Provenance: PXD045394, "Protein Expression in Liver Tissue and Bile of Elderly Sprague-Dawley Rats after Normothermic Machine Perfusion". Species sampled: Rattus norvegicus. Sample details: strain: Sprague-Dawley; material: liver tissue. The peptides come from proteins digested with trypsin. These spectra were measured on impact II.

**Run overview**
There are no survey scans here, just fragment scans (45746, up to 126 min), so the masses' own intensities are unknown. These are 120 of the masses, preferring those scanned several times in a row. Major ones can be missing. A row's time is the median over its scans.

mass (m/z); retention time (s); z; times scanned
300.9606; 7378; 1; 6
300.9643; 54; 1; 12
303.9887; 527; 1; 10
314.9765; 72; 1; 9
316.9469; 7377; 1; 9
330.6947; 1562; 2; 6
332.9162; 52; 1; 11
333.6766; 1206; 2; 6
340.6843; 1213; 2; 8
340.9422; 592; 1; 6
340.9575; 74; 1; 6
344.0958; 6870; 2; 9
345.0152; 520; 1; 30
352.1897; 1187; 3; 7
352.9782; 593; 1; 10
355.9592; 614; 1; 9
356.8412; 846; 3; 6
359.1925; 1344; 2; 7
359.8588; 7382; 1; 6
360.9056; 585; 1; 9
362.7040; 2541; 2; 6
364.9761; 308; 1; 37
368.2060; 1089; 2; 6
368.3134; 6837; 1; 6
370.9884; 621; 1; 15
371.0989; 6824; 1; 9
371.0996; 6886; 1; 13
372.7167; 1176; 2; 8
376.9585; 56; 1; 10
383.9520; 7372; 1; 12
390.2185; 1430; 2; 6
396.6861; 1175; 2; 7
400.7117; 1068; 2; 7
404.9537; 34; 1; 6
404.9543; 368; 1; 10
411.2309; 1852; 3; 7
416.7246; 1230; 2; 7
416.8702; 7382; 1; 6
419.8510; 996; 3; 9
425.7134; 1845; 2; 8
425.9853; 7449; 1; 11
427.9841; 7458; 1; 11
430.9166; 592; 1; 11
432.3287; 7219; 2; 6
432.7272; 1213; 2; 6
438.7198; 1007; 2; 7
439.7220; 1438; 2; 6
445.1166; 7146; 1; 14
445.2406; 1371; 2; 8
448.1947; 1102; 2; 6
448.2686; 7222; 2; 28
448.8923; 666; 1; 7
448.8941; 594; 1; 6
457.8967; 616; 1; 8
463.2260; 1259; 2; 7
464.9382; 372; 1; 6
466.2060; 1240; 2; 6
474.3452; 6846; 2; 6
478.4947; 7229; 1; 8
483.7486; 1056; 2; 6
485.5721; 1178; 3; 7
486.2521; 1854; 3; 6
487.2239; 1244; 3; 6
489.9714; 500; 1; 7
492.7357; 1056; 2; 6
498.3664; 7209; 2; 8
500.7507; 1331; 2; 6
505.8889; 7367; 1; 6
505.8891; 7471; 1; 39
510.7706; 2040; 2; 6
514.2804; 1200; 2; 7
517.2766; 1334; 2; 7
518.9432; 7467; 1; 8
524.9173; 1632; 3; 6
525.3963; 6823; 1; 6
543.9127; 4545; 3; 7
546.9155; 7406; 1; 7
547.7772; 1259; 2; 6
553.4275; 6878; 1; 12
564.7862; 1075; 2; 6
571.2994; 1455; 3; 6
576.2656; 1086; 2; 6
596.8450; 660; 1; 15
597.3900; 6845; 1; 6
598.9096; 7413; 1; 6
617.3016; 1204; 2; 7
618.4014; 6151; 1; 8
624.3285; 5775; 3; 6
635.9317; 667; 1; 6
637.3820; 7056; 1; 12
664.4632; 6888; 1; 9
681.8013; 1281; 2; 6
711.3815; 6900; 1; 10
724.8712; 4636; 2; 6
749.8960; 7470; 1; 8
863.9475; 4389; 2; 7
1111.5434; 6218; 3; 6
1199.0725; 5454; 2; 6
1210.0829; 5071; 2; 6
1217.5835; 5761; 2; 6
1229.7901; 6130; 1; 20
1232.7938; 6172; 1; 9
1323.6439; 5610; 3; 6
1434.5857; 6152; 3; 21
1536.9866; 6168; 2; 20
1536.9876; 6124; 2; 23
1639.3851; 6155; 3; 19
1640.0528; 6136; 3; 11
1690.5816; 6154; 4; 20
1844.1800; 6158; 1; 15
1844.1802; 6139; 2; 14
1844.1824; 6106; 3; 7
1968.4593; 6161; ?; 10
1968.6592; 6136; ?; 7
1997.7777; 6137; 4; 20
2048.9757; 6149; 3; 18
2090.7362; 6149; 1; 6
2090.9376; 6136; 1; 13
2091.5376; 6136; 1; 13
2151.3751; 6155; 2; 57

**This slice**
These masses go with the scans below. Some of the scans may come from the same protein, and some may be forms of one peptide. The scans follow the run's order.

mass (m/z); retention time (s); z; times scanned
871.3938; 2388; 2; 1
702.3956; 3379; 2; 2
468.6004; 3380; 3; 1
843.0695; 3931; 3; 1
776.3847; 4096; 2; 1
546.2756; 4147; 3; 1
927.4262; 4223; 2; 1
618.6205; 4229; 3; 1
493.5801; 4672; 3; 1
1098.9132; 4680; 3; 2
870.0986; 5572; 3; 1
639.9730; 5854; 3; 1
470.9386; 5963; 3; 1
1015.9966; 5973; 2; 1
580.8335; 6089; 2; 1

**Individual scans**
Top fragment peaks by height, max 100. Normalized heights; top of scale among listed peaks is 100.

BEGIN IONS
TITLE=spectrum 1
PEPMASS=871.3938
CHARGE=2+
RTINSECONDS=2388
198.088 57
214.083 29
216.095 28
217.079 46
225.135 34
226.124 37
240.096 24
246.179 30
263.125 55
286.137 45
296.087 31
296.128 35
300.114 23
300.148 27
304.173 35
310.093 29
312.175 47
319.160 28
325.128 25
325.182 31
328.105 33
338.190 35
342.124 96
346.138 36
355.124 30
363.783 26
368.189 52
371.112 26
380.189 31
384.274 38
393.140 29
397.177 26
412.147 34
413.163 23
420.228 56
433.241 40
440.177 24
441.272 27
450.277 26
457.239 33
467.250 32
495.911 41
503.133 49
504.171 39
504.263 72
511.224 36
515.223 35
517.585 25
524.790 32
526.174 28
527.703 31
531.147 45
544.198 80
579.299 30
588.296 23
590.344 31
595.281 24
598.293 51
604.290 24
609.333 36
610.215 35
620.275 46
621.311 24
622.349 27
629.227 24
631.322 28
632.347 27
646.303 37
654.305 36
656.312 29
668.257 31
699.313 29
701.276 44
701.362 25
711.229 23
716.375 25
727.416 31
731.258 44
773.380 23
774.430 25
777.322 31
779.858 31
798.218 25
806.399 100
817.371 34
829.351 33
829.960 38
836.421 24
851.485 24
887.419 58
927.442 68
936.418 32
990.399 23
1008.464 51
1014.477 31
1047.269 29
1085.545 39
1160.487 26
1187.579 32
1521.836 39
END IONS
Matched peaks: -
First choice: no reliable match

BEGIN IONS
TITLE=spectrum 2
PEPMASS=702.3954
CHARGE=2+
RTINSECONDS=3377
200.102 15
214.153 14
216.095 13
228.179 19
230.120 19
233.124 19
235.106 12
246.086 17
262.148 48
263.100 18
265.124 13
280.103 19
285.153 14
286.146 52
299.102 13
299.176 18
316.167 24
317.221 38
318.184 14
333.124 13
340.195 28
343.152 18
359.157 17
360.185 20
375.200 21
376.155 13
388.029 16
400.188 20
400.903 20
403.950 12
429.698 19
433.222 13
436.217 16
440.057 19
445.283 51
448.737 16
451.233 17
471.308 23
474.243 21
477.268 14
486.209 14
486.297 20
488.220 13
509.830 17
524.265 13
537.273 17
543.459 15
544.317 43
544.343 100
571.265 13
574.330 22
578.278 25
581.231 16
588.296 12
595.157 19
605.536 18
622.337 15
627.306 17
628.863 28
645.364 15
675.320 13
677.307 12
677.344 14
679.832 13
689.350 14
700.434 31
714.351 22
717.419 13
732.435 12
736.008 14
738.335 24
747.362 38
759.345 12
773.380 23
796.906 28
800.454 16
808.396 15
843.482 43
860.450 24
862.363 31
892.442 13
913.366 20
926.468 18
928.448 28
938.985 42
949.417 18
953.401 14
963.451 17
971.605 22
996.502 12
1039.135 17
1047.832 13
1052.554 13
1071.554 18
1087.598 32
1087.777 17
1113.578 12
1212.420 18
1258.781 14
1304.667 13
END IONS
Matched peaks:
| m/z | ion |
|---|---|
| 235.106 | b2 |
| 445.283 | y4 |
| 544.343 | y5 |
| 747.362 | b7 |
| 860.450 | b8 |
First choice: SFSQLSPLVLGQK
Confidence: good, 85%
Protein: PR/SET domain 8 (Prdm8, D4A123)

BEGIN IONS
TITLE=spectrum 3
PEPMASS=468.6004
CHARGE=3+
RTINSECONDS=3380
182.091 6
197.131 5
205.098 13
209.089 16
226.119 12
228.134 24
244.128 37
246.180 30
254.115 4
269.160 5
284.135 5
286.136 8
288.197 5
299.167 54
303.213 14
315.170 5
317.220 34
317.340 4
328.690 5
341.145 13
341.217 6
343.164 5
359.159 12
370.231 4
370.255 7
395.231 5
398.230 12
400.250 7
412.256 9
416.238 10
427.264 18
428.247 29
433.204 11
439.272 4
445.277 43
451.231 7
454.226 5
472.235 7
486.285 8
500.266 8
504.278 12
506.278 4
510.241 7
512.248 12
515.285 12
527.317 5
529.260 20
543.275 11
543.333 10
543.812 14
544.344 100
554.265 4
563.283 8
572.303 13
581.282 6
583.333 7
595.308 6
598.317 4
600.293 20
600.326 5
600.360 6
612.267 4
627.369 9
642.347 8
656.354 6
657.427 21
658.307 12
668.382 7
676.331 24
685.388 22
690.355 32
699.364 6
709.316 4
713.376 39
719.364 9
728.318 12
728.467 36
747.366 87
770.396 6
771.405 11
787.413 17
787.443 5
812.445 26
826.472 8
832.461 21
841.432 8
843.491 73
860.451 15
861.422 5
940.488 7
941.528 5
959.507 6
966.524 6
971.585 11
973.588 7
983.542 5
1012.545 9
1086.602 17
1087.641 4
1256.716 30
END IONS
Same neutral mass as scan 2, in a different charge state and at about the same time. Shared peaks include scan 2's b7, b8, y4 and y5.
Matched peaks:
| m/z | ion |
|---|---|
| 315.170 | y3-17 |
| 412.256 | y8-18(2+) |
| 427.264 | y4-18 |
| 428.247 | y4-17 |
| 445.277 | y4 |
| 527.317 | y5-17 |
| 544.344 | y5 |
| 563.283 | b5 |
| 657.427 | y6 |
| 747.366 | b7 |
| 832.461 | a8 |
| 860.451 | b8 |
First choice: SFSQLSPLVLGQK
Confidence: good, 90%
Protein: PR/SET domain 8 (Prdm8, D4A123)

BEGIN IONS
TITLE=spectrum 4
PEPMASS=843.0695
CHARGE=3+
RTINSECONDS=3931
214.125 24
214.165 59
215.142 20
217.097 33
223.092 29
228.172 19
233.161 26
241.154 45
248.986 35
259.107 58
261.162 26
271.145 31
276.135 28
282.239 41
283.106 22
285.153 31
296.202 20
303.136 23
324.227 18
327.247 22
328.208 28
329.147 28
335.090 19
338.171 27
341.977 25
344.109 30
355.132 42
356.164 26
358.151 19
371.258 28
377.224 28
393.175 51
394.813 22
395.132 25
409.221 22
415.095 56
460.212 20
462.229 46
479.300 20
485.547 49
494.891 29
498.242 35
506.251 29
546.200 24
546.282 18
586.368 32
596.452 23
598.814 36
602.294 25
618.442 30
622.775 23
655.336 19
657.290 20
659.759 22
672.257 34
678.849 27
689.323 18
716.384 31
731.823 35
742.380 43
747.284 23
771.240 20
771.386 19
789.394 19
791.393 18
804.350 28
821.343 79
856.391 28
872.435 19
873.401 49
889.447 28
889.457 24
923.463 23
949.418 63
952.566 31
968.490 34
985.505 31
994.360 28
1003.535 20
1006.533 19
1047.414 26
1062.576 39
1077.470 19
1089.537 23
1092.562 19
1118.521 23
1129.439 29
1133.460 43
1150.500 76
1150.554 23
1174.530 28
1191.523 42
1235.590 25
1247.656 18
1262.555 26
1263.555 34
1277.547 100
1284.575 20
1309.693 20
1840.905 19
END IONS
Matched peaks:
| m/z | ion |
|---|---|
| 259.107 | b2-17 |
| 276.135 | b2 |
| 506.251 | y4 |
| 689.323 | y12(2+) |
| 771.386 | b7-18 |
| 789.394 | b7 |
| 804.350 | y7-17 |
| 872.435 | b8-18 |
| 873.401 | b8-17 |
| 949.418 | y8 |
| 985.505 | b9-18 |
| 1003.535 | b9 |
| 1133.460 | y10-17 |
| 1150.500 | y10 |
First choice: FQNVNSVTLFVQSNQGEEETTR
Confidence: good, 90%
Protein: Thioredoxin-like protein 1 (Txnl1, Q920J4)

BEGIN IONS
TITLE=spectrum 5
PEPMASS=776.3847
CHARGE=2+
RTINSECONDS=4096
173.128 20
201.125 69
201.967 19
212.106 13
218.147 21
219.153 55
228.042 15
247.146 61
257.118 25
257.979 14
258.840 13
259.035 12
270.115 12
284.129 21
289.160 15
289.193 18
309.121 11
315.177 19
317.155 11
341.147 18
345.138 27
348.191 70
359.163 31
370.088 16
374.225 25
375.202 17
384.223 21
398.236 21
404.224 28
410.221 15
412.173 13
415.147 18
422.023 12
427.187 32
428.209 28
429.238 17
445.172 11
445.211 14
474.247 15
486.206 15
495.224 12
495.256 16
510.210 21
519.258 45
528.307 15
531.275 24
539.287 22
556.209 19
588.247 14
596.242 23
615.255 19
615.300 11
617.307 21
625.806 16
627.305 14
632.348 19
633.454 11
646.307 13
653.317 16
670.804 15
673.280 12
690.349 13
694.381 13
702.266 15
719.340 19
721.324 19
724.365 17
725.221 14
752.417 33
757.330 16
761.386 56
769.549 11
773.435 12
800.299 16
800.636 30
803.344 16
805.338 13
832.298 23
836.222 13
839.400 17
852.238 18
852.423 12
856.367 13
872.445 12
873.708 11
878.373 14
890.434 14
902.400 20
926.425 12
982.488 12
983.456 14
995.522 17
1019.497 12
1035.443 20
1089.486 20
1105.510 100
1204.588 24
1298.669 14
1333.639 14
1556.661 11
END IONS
Matched peaks:
| m/z | ion |
|---|---|
| 173.128 | a2 |
| 201.125 | b2 |
| 218.147 | y2 |
| 348.191 | b3 |
| 404.224 | y3 |
| 519.258 | y4 |
| 632.348 | y5 |
| 761.386 | y6 |
| 1105.510 | y9 |
| 1204.588 | y10 |
| 1333.639 | y11-18 |
First choice: TVFVSEQELDWAK
Confidence: firm, 99%
Protein: Sidoreflexin (Sfxn2, A6JHN0)

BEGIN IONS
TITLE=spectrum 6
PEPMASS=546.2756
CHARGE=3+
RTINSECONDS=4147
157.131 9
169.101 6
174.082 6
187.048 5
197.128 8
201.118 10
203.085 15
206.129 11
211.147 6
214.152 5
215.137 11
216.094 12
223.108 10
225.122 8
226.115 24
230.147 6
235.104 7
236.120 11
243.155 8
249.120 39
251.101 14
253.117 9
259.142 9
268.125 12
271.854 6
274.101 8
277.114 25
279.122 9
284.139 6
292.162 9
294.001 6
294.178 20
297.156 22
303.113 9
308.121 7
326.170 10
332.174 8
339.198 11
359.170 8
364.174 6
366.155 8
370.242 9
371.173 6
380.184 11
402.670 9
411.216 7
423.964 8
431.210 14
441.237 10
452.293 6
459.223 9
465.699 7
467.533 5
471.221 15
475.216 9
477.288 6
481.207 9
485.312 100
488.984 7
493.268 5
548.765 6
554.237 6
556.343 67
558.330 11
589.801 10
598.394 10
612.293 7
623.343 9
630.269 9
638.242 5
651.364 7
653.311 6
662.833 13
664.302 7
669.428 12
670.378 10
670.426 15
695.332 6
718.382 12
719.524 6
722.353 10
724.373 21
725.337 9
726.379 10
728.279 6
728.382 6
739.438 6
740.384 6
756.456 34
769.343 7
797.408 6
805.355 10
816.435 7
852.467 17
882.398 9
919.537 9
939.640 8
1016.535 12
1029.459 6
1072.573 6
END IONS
Matched peaks:
| m/z | ion |
|---|---|
| 174.082 | a2 |
| 294.178 | y2 |
| 297.156 | b3-18 |
| 459.223 | b5 |
| 589.801 | y8(2+) |
| 653.311 | y10-17(2+) |
| 724.373 | y5 |
| 852.467 | y6 |
First choice: NSIGSYYKPWFFK
Confidence: fair, 75%
Protein: Delta(24)-sterol reductase (Dhcr24, Q5BQE6), if the peptide is right

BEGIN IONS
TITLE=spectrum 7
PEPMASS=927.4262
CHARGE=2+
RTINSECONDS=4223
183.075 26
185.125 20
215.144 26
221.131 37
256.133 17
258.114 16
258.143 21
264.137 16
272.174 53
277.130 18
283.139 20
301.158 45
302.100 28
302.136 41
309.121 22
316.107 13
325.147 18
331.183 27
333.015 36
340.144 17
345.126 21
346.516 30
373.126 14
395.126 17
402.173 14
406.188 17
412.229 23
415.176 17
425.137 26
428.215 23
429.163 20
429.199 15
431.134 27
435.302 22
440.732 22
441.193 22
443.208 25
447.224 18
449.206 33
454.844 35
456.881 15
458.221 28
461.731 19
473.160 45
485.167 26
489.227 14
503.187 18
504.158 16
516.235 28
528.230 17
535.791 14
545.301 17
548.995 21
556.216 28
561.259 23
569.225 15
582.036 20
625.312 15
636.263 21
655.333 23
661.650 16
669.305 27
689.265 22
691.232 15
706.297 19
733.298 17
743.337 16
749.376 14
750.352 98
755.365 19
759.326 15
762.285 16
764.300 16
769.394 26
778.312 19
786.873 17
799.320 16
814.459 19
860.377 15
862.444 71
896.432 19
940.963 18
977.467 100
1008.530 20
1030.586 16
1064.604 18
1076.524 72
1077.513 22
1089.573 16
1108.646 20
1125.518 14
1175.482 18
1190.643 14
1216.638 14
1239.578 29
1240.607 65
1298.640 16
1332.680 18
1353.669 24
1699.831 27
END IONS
Matched peaks:
| m/z | ion |
|---|---|
| 272.174 | y2 |
| 302.100 | b3 |
| 778.312 | b7 |
| 862.444 | y8 |
| 977.467 | y9 |
| 1076.524 | y10 |
| 1239.578 | y11 |
First choice: GDEAELYVDIGAYGEPR
Confidence: good, 90%
Protein: Delta(24)-sterol reductase (Dhcr24, Q5BQE6)

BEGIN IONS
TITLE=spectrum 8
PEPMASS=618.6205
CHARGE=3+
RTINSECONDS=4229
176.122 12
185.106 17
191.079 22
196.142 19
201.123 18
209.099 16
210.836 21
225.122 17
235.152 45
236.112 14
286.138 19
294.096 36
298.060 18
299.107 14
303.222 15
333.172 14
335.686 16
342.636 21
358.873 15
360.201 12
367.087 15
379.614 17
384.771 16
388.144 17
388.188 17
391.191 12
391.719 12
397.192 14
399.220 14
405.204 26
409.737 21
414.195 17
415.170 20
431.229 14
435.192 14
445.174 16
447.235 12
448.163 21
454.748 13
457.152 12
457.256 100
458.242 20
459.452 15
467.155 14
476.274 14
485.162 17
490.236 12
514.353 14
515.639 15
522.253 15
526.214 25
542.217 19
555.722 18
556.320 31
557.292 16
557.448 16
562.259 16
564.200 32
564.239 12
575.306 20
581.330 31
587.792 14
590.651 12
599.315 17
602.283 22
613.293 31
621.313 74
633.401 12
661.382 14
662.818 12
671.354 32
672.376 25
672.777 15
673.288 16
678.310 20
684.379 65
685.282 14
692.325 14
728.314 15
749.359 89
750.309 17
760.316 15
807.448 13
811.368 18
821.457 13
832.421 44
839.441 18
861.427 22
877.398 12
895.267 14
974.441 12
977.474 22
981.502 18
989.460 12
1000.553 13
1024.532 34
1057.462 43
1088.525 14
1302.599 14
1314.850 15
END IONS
Matched peaks:
| m/z | ion |
|---|---|
| 458.242 | y4 |
| 692.325 | y6 |
| 749.359 | y7 |
| 760.316 | b7-18 |
| 877.398 | b8 |
| 977.474 | y9 |
First choice: GDEAELYVDIGAYGEPR
Confidence: good, 90%
Protein: Delta(24)-sterol reductase (Dhcr24, Q5BQE6)

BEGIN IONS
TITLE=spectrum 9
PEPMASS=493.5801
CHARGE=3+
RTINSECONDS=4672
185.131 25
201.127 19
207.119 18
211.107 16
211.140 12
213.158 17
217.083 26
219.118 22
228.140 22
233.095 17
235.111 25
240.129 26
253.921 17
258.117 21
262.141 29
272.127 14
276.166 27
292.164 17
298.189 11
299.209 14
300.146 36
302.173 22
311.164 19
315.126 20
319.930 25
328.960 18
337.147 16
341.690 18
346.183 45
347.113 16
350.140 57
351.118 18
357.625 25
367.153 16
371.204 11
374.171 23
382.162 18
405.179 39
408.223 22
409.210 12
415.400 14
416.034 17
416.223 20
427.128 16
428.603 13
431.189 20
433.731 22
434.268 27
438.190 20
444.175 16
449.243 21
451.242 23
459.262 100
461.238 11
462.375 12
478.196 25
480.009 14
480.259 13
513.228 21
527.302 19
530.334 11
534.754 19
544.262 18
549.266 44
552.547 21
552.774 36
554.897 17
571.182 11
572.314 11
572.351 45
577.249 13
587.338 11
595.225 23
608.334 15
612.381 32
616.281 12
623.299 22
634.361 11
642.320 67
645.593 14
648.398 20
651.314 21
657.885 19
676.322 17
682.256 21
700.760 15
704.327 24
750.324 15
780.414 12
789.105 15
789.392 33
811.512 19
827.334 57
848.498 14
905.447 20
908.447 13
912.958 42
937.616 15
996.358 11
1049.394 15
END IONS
Matched peaks:
| m/z | ion |
|---|---|
| 350.140 | b3 |
| 408.223 | y3 |
| 478.196 | b4 |
| 642.320 | y5 |
| 789.392 | y6 |
| 908.447 | b8 |
First choice: YGEQVLFAYFNK
Confidence: good, 90%
Protein: Sidoreflexin (Sfxn2, A6JHN0)

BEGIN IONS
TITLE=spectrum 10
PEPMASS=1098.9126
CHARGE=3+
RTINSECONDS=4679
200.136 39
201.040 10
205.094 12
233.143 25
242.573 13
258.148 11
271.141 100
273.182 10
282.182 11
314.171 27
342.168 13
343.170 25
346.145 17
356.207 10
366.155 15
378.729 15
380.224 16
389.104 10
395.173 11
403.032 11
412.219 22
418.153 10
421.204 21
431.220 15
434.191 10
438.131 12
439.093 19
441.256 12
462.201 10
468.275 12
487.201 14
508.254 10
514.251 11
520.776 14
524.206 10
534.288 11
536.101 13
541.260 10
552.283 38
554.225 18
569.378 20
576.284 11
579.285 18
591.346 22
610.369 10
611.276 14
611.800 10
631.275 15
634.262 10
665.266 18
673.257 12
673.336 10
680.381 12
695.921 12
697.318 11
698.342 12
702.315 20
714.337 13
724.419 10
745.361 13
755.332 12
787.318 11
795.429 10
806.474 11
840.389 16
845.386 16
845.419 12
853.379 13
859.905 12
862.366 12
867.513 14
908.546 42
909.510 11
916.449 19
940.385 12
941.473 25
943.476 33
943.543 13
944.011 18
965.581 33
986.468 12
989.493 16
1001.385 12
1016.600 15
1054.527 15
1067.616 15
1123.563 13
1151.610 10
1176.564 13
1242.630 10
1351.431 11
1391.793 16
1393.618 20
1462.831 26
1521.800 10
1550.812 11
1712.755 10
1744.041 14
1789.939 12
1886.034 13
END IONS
Matched peaks:
| m/z | ion |
|---|---|
| 271.141 | b3 |
| 552.283 | b7-17 |
| 569.378 | y5 |
| 745.361 | b15-17(2+) |
| 908.546 | y8 |
| 965.581 | y9 |
| 989.493 | b11 |
| 1242.630 | b25(2+) |
| 1886.034 | y18 |
First choice: GVNIGGAGSYIYEKPPTEAPQVTGPIEVPVVR
Confidence: tentative, 60%
Protein: Cysteine-rich protein 2 (Crip2, P36201), if the peptide is right

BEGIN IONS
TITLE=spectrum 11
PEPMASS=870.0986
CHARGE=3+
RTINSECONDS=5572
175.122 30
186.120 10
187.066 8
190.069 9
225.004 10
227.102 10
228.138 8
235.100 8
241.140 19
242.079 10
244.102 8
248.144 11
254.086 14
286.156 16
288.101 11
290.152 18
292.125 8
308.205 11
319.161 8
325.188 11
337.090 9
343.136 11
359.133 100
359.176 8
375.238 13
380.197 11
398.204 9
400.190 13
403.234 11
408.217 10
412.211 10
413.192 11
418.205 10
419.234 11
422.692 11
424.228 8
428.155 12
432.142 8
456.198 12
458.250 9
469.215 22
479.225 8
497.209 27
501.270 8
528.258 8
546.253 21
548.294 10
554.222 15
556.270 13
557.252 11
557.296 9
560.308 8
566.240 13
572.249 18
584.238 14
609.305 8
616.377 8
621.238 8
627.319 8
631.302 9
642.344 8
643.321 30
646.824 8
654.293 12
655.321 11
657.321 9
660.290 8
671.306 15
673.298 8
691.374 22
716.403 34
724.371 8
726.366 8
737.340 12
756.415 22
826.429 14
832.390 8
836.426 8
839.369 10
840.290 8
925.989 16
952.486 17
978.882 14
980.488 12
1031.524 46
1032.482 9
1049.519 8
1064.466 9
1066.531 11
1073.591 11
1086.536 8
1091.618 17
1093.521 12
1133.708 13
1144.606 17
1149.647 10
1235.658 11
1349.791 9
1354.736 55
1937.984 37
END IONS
Matched peaks:
| m/z | ion |
|---|---|
| 175.122 | y1 |
| 359.133 | b3 |
| 398.204 | internal NVSP |
| 497.209 | internal PFDH |
| 572.249 | b5 |
| 643.321 | a6 |
| 654.293 | b6-17 |
| 671.306 | b6 |
| 716.403 | y7 |
| 925.989 | y16(2+) |
| 1031.524 | y9 |
| 1032.482 | b18(2+) |
| 1144.606 | y10 |
| 1354.736 | y12 |
| 1937.984 | y17 |
First choice: DGWVNVSPFDHPLIWEGNASLVR
Confidence: good, 90%
Protein: Serine dehydratase-like (Sdsl, A0A6N3IN21)

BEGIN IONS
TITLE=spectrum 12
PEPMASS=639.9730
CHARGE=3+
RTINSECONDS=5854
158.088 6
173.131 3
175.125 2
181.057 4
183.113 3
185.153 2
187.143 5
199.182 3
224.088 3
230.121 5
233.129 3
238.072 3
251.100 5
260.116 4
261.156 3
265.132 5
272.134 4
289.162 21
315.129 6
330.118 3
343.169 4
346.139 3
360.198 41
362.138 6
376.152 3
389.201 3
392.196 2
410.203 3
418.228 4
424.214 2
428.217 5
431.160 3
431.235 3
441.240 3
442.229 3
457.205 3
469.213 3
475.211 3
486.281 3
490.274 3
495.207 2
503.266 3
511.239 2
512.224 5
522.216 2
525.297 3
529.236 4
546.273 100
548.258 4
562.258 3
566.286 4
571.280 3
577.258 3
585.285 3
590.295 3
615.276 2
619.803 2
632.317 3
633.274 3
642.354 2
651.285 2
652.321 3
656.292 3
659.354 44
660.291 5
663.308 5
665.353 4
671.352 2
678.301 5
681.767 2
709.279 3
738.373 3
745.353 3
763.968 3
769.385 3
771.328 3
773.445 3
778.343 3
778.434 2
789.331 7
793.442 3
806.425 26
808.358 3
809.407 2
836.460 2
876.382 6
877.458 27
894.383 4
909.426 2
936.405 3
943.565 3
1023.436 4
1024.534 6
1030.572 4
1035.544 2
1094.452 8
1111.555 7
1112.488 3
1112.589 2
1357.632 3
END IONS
Matched peaks:
| m/z | ion |
|---|---|
| 261.156 | internal FL |
| 265.132 | y5-17(2+) |
| 272.134 | y3-17 |
| 289.162 | y3 |
| 315.129 | b4-18 |
| 343.169 | y4-17 |
| 360.198 | y4 |
| 362.138 | internal TME |
| 389.201 | internal SSLT |
| 428.217 | b5-18 |
| 546.273 | y5 |
| 659.354 | y6 |
| 660.291 | b7-18 |
| 678.301 | b7 |
| 789.331 | b8-18 |
| 806.425 | y7 |
| 876.382 | b9-18 |
| 877.458 | y8 |
| 894.383 | b9 |
| 1023.436 | b10-18 |
| 1024.534 | y9 |
| 1111.555 | y10 |
| 1112.488 | b11 |
First choice: SASSLTMESFAFLWAGGR
Confidence: firm, 99%
Protein: Heterogeneous nuclear ribonucleoprotein U (Hnrnpu, Q6IMY8)

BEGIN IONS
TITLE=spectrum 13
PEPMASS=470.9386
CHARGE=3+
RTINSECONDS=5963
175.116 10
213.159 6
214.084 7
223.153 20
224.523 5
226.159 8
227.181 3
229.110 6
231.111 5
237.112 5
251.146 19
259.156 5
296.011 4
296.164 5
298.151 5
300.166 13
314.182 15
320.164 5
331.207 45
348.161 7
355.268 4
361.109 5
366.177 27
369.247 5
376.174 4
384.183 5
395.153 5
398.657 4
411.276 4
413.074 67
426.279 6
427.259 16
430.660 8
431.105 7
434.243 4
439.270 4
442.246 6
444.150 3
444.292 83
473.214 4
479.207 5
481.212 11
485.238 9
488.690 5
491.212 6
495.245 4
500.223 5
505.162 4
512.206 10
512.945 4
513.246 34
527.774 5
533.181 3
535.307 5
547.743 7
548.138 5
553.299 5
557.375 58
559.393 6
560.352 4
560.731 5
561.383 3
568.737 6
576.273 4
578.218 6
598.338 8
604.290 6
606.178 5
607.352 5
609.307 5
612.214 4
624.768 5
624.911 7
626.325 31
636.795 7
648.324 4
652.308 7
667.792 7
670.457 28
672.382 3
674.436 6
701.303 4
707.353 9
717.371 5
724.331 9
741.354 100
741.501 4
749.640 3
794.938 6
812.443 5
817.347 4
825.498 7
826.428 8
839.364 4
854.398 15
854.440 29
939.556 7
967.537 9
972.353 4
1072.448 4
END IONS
Matched peaks:
| m/z | ion |
|---|---|
| 175.116 | y1 |
| 223.153 | a2 |
| 251.146 | b2 |
| 314.182 | y3-17 |
| 331.207 | y3 |
| 348.161 | b3-18 |
| 366.177 | b3 |
| 426.279 | y4-18 |
| 427.259 | y4-17 |
| 444.292 | y4 |
| 491.212 | internal DFLD |
| 513.246 | b4 |
| 557.375 | y5 |
| 626.325 | b5 |
| 670.457 | y6 |
| 741.354 | b6 |
| 854.440 | b7 |
| 967.537 | b8 |
First choice: HLDFLDILLGVR
Confidence: firm, 99%
Protein: Cytochrome P450 4B1 (Cyp4b1, P15129)

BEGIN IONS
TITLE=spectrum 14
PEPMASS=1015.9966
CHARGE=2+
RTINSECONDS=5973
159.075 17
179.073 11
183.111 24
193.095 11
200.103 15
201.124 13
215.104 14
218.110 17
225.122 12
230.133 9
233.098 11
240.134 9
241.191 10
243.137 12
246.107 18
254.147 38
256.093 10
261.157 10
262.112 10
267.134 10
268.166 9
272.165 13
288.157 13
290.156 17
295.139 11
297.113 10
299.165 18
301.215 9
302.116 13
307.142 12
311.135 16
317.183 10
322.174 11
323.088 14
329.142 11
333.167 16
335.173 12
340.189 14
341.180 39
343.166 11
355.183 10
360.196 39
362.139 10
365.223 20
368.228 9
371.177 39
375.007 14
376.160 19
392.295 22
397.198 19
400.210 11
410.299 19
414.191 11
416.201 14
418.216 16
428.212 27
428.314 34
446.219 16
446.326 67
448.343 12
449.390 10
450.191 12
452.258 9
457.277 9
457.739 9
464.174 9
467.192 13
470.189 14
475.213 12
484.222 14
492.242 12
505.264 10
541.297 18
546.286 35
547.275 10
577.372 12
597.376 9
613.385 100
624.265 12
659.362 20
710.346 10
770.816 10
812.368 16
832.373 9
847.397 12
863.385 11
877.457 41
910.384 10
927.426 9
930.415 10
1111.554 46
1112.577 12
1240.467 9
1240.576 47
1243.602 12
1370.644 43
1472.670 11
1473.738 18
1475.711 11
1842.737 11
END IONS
Relative to scan 12, this peptide measures about 113.08 Da heavier. The peaks in common include that scan's y4, y5, y6, y8 and y10.
Matched peaks:
| m/z | ion |
|---|---|
| 183.111 | b2-18 |
| 201.124 | b2 |
| 246.107 | internal SAS |
| 254.147 | b3-18 |
| 272.165 | b3 |
| 341.180 | b4-18 |
| 343.166 | y4-17 |
| 360.196 | y4 |
| 428.212 | b5-18 |
| 446.219 | b5 |
| 541.297 | b6-18 |
| 546.286 | y5 |
| 547.275 | y10-18(2+) |
| 659.362 | y6 |
| 877.457 | y8 |
| 1111.554 | y10 |
| 1240.576 | y11 |
| 1472.670 | y13 |
First choice: LSASSLTMESFAFLWAGGR
Confidence: firm, 99%
Protein: Heterogeneous nuclear ribonucleoprotein U (Hnrnpu, Q6IMY8)

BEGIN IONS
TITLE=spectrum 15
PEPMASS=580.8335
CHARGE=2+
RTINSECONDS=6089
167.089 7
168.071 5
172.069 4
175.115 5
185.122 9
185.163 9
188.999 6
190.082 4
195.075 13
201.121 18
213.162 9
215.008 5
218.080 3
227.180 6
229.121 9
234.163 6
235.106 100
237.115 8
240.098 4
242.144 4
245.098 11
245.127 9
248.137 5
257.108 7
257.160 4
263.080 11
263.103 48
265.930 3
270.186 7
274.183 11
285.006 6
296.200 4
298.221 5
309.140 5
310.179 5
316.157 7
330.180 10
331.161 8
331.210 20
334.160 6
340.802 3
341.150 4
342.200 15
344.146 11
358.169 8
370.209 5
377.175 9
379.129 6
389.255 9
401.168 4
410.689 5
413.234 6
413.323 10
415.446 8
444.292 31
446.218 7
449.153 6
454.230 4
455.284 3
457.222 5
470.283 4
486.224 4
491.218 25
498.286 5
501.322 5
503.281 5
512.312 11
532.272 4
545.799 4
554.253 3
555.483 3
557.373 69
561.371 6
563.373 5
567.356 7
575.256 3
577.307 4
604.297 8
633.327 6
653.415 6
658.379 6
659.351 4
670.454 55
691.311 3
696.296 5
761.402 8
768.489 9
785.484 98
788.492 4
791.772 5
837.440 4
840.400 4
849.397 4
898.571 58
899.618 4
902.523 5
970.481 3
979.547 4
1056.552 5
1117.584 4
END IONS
Compared with scan 13, the neutral mass is about 250.14 Da lighter. Recurring here: that scan's y3, y4, y5 and y6. Moved by the same mass: that scan's b4 to 263.103 (b2 here), b6 to 491.218 (b4 here), b7 to 604.297 (b5 here).
Matched peaks:
| m/z | ion |
|---|---|
| 235.106 | a2 |
| 257.160 | y2-17 |
| 263.103 | b2 |
| 274.183 | y2 |
| 331.210 | y3 |
| 342.200 | internal LDI |
| 444.292 | y4 |
| 455.284 | internal LDIL |
| 491.218 | b4 |
| 557.373 | y5 |
| 604.297 | b5 |
| 670.454 | y6 |
| 785.484 | y7 |
| 898.571 | y8 |
First choice: DFLDILLGVR
Confidence: firm, 99%
Protein: Cytochrome P450 4B1 (Cyp4b1, P15129)

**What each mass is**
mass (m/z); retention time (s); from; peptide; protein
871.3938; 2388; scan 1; unknown; -
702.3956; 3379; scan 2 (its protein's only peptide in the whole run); SFSQLSPLVLGQK; Prdm8 (rests on one peptide)
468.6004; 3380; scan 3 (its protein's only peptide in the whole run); SFSQLSPLVLGQK; Prdm8 (rests on one peptide)
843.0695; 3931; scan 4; FQNVNSVTLFVQSNQGEEETTR; Txnl1
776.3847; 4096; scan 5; TVFVSEQELDWAK; Sfxn2
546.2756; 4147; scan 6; NSIGSYYKPWFFK (uncertain); Dhcr24, if the peptide is right
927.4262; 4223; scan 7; GDEAELYVDIGAYGEPR; Dhcr24
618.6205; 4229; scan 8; GDEAELYVDIGAYGEPR; Dhcr24
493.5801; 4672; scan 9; YGEQVLFAYFNK; Sfxn2
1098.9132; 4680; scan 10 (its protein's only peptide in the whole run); GVNIGGAGSYIYEKPPTEAPQVTGPIEVPVVR (uncertain); Crip2, if the peptide is right (rests on one peptide)
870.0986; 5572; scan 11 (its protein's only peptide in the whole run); DGWVNVSPFDHPLIWEGNASLVR; Sdsl (rests on one peptide)
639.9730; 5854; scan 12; SASSLTMESFAFLWAGGR; Hnrnpu
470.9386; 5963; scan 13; HLDFLDILLGVR; Cyp4b1
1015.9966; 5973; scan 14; LSASSLTMESFAFLWAGGR; Hnrnpu
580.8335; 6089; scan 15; DFLDILLGVR; Cyp4b1

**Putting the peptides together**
- Scans 5 and 9: 2 peptides of Sidoreflexin (Sfxn2, A6JHN0). These scans cover residues 35-47 and 309-320 of its 322 residues.
- Scans 12 and 14: 2 peptides of Heterogeneous nuclear ribonucleoprotein U (Hnrnpu, Q6IMY8). These scans cover residues 280-298 of its 798 residues.
- Scans 13 and 15: 2 peptides of Cytochrome P450 4B1 (Cyp4b1, P15129). These scans cover residues 282-293 of its 511 residues.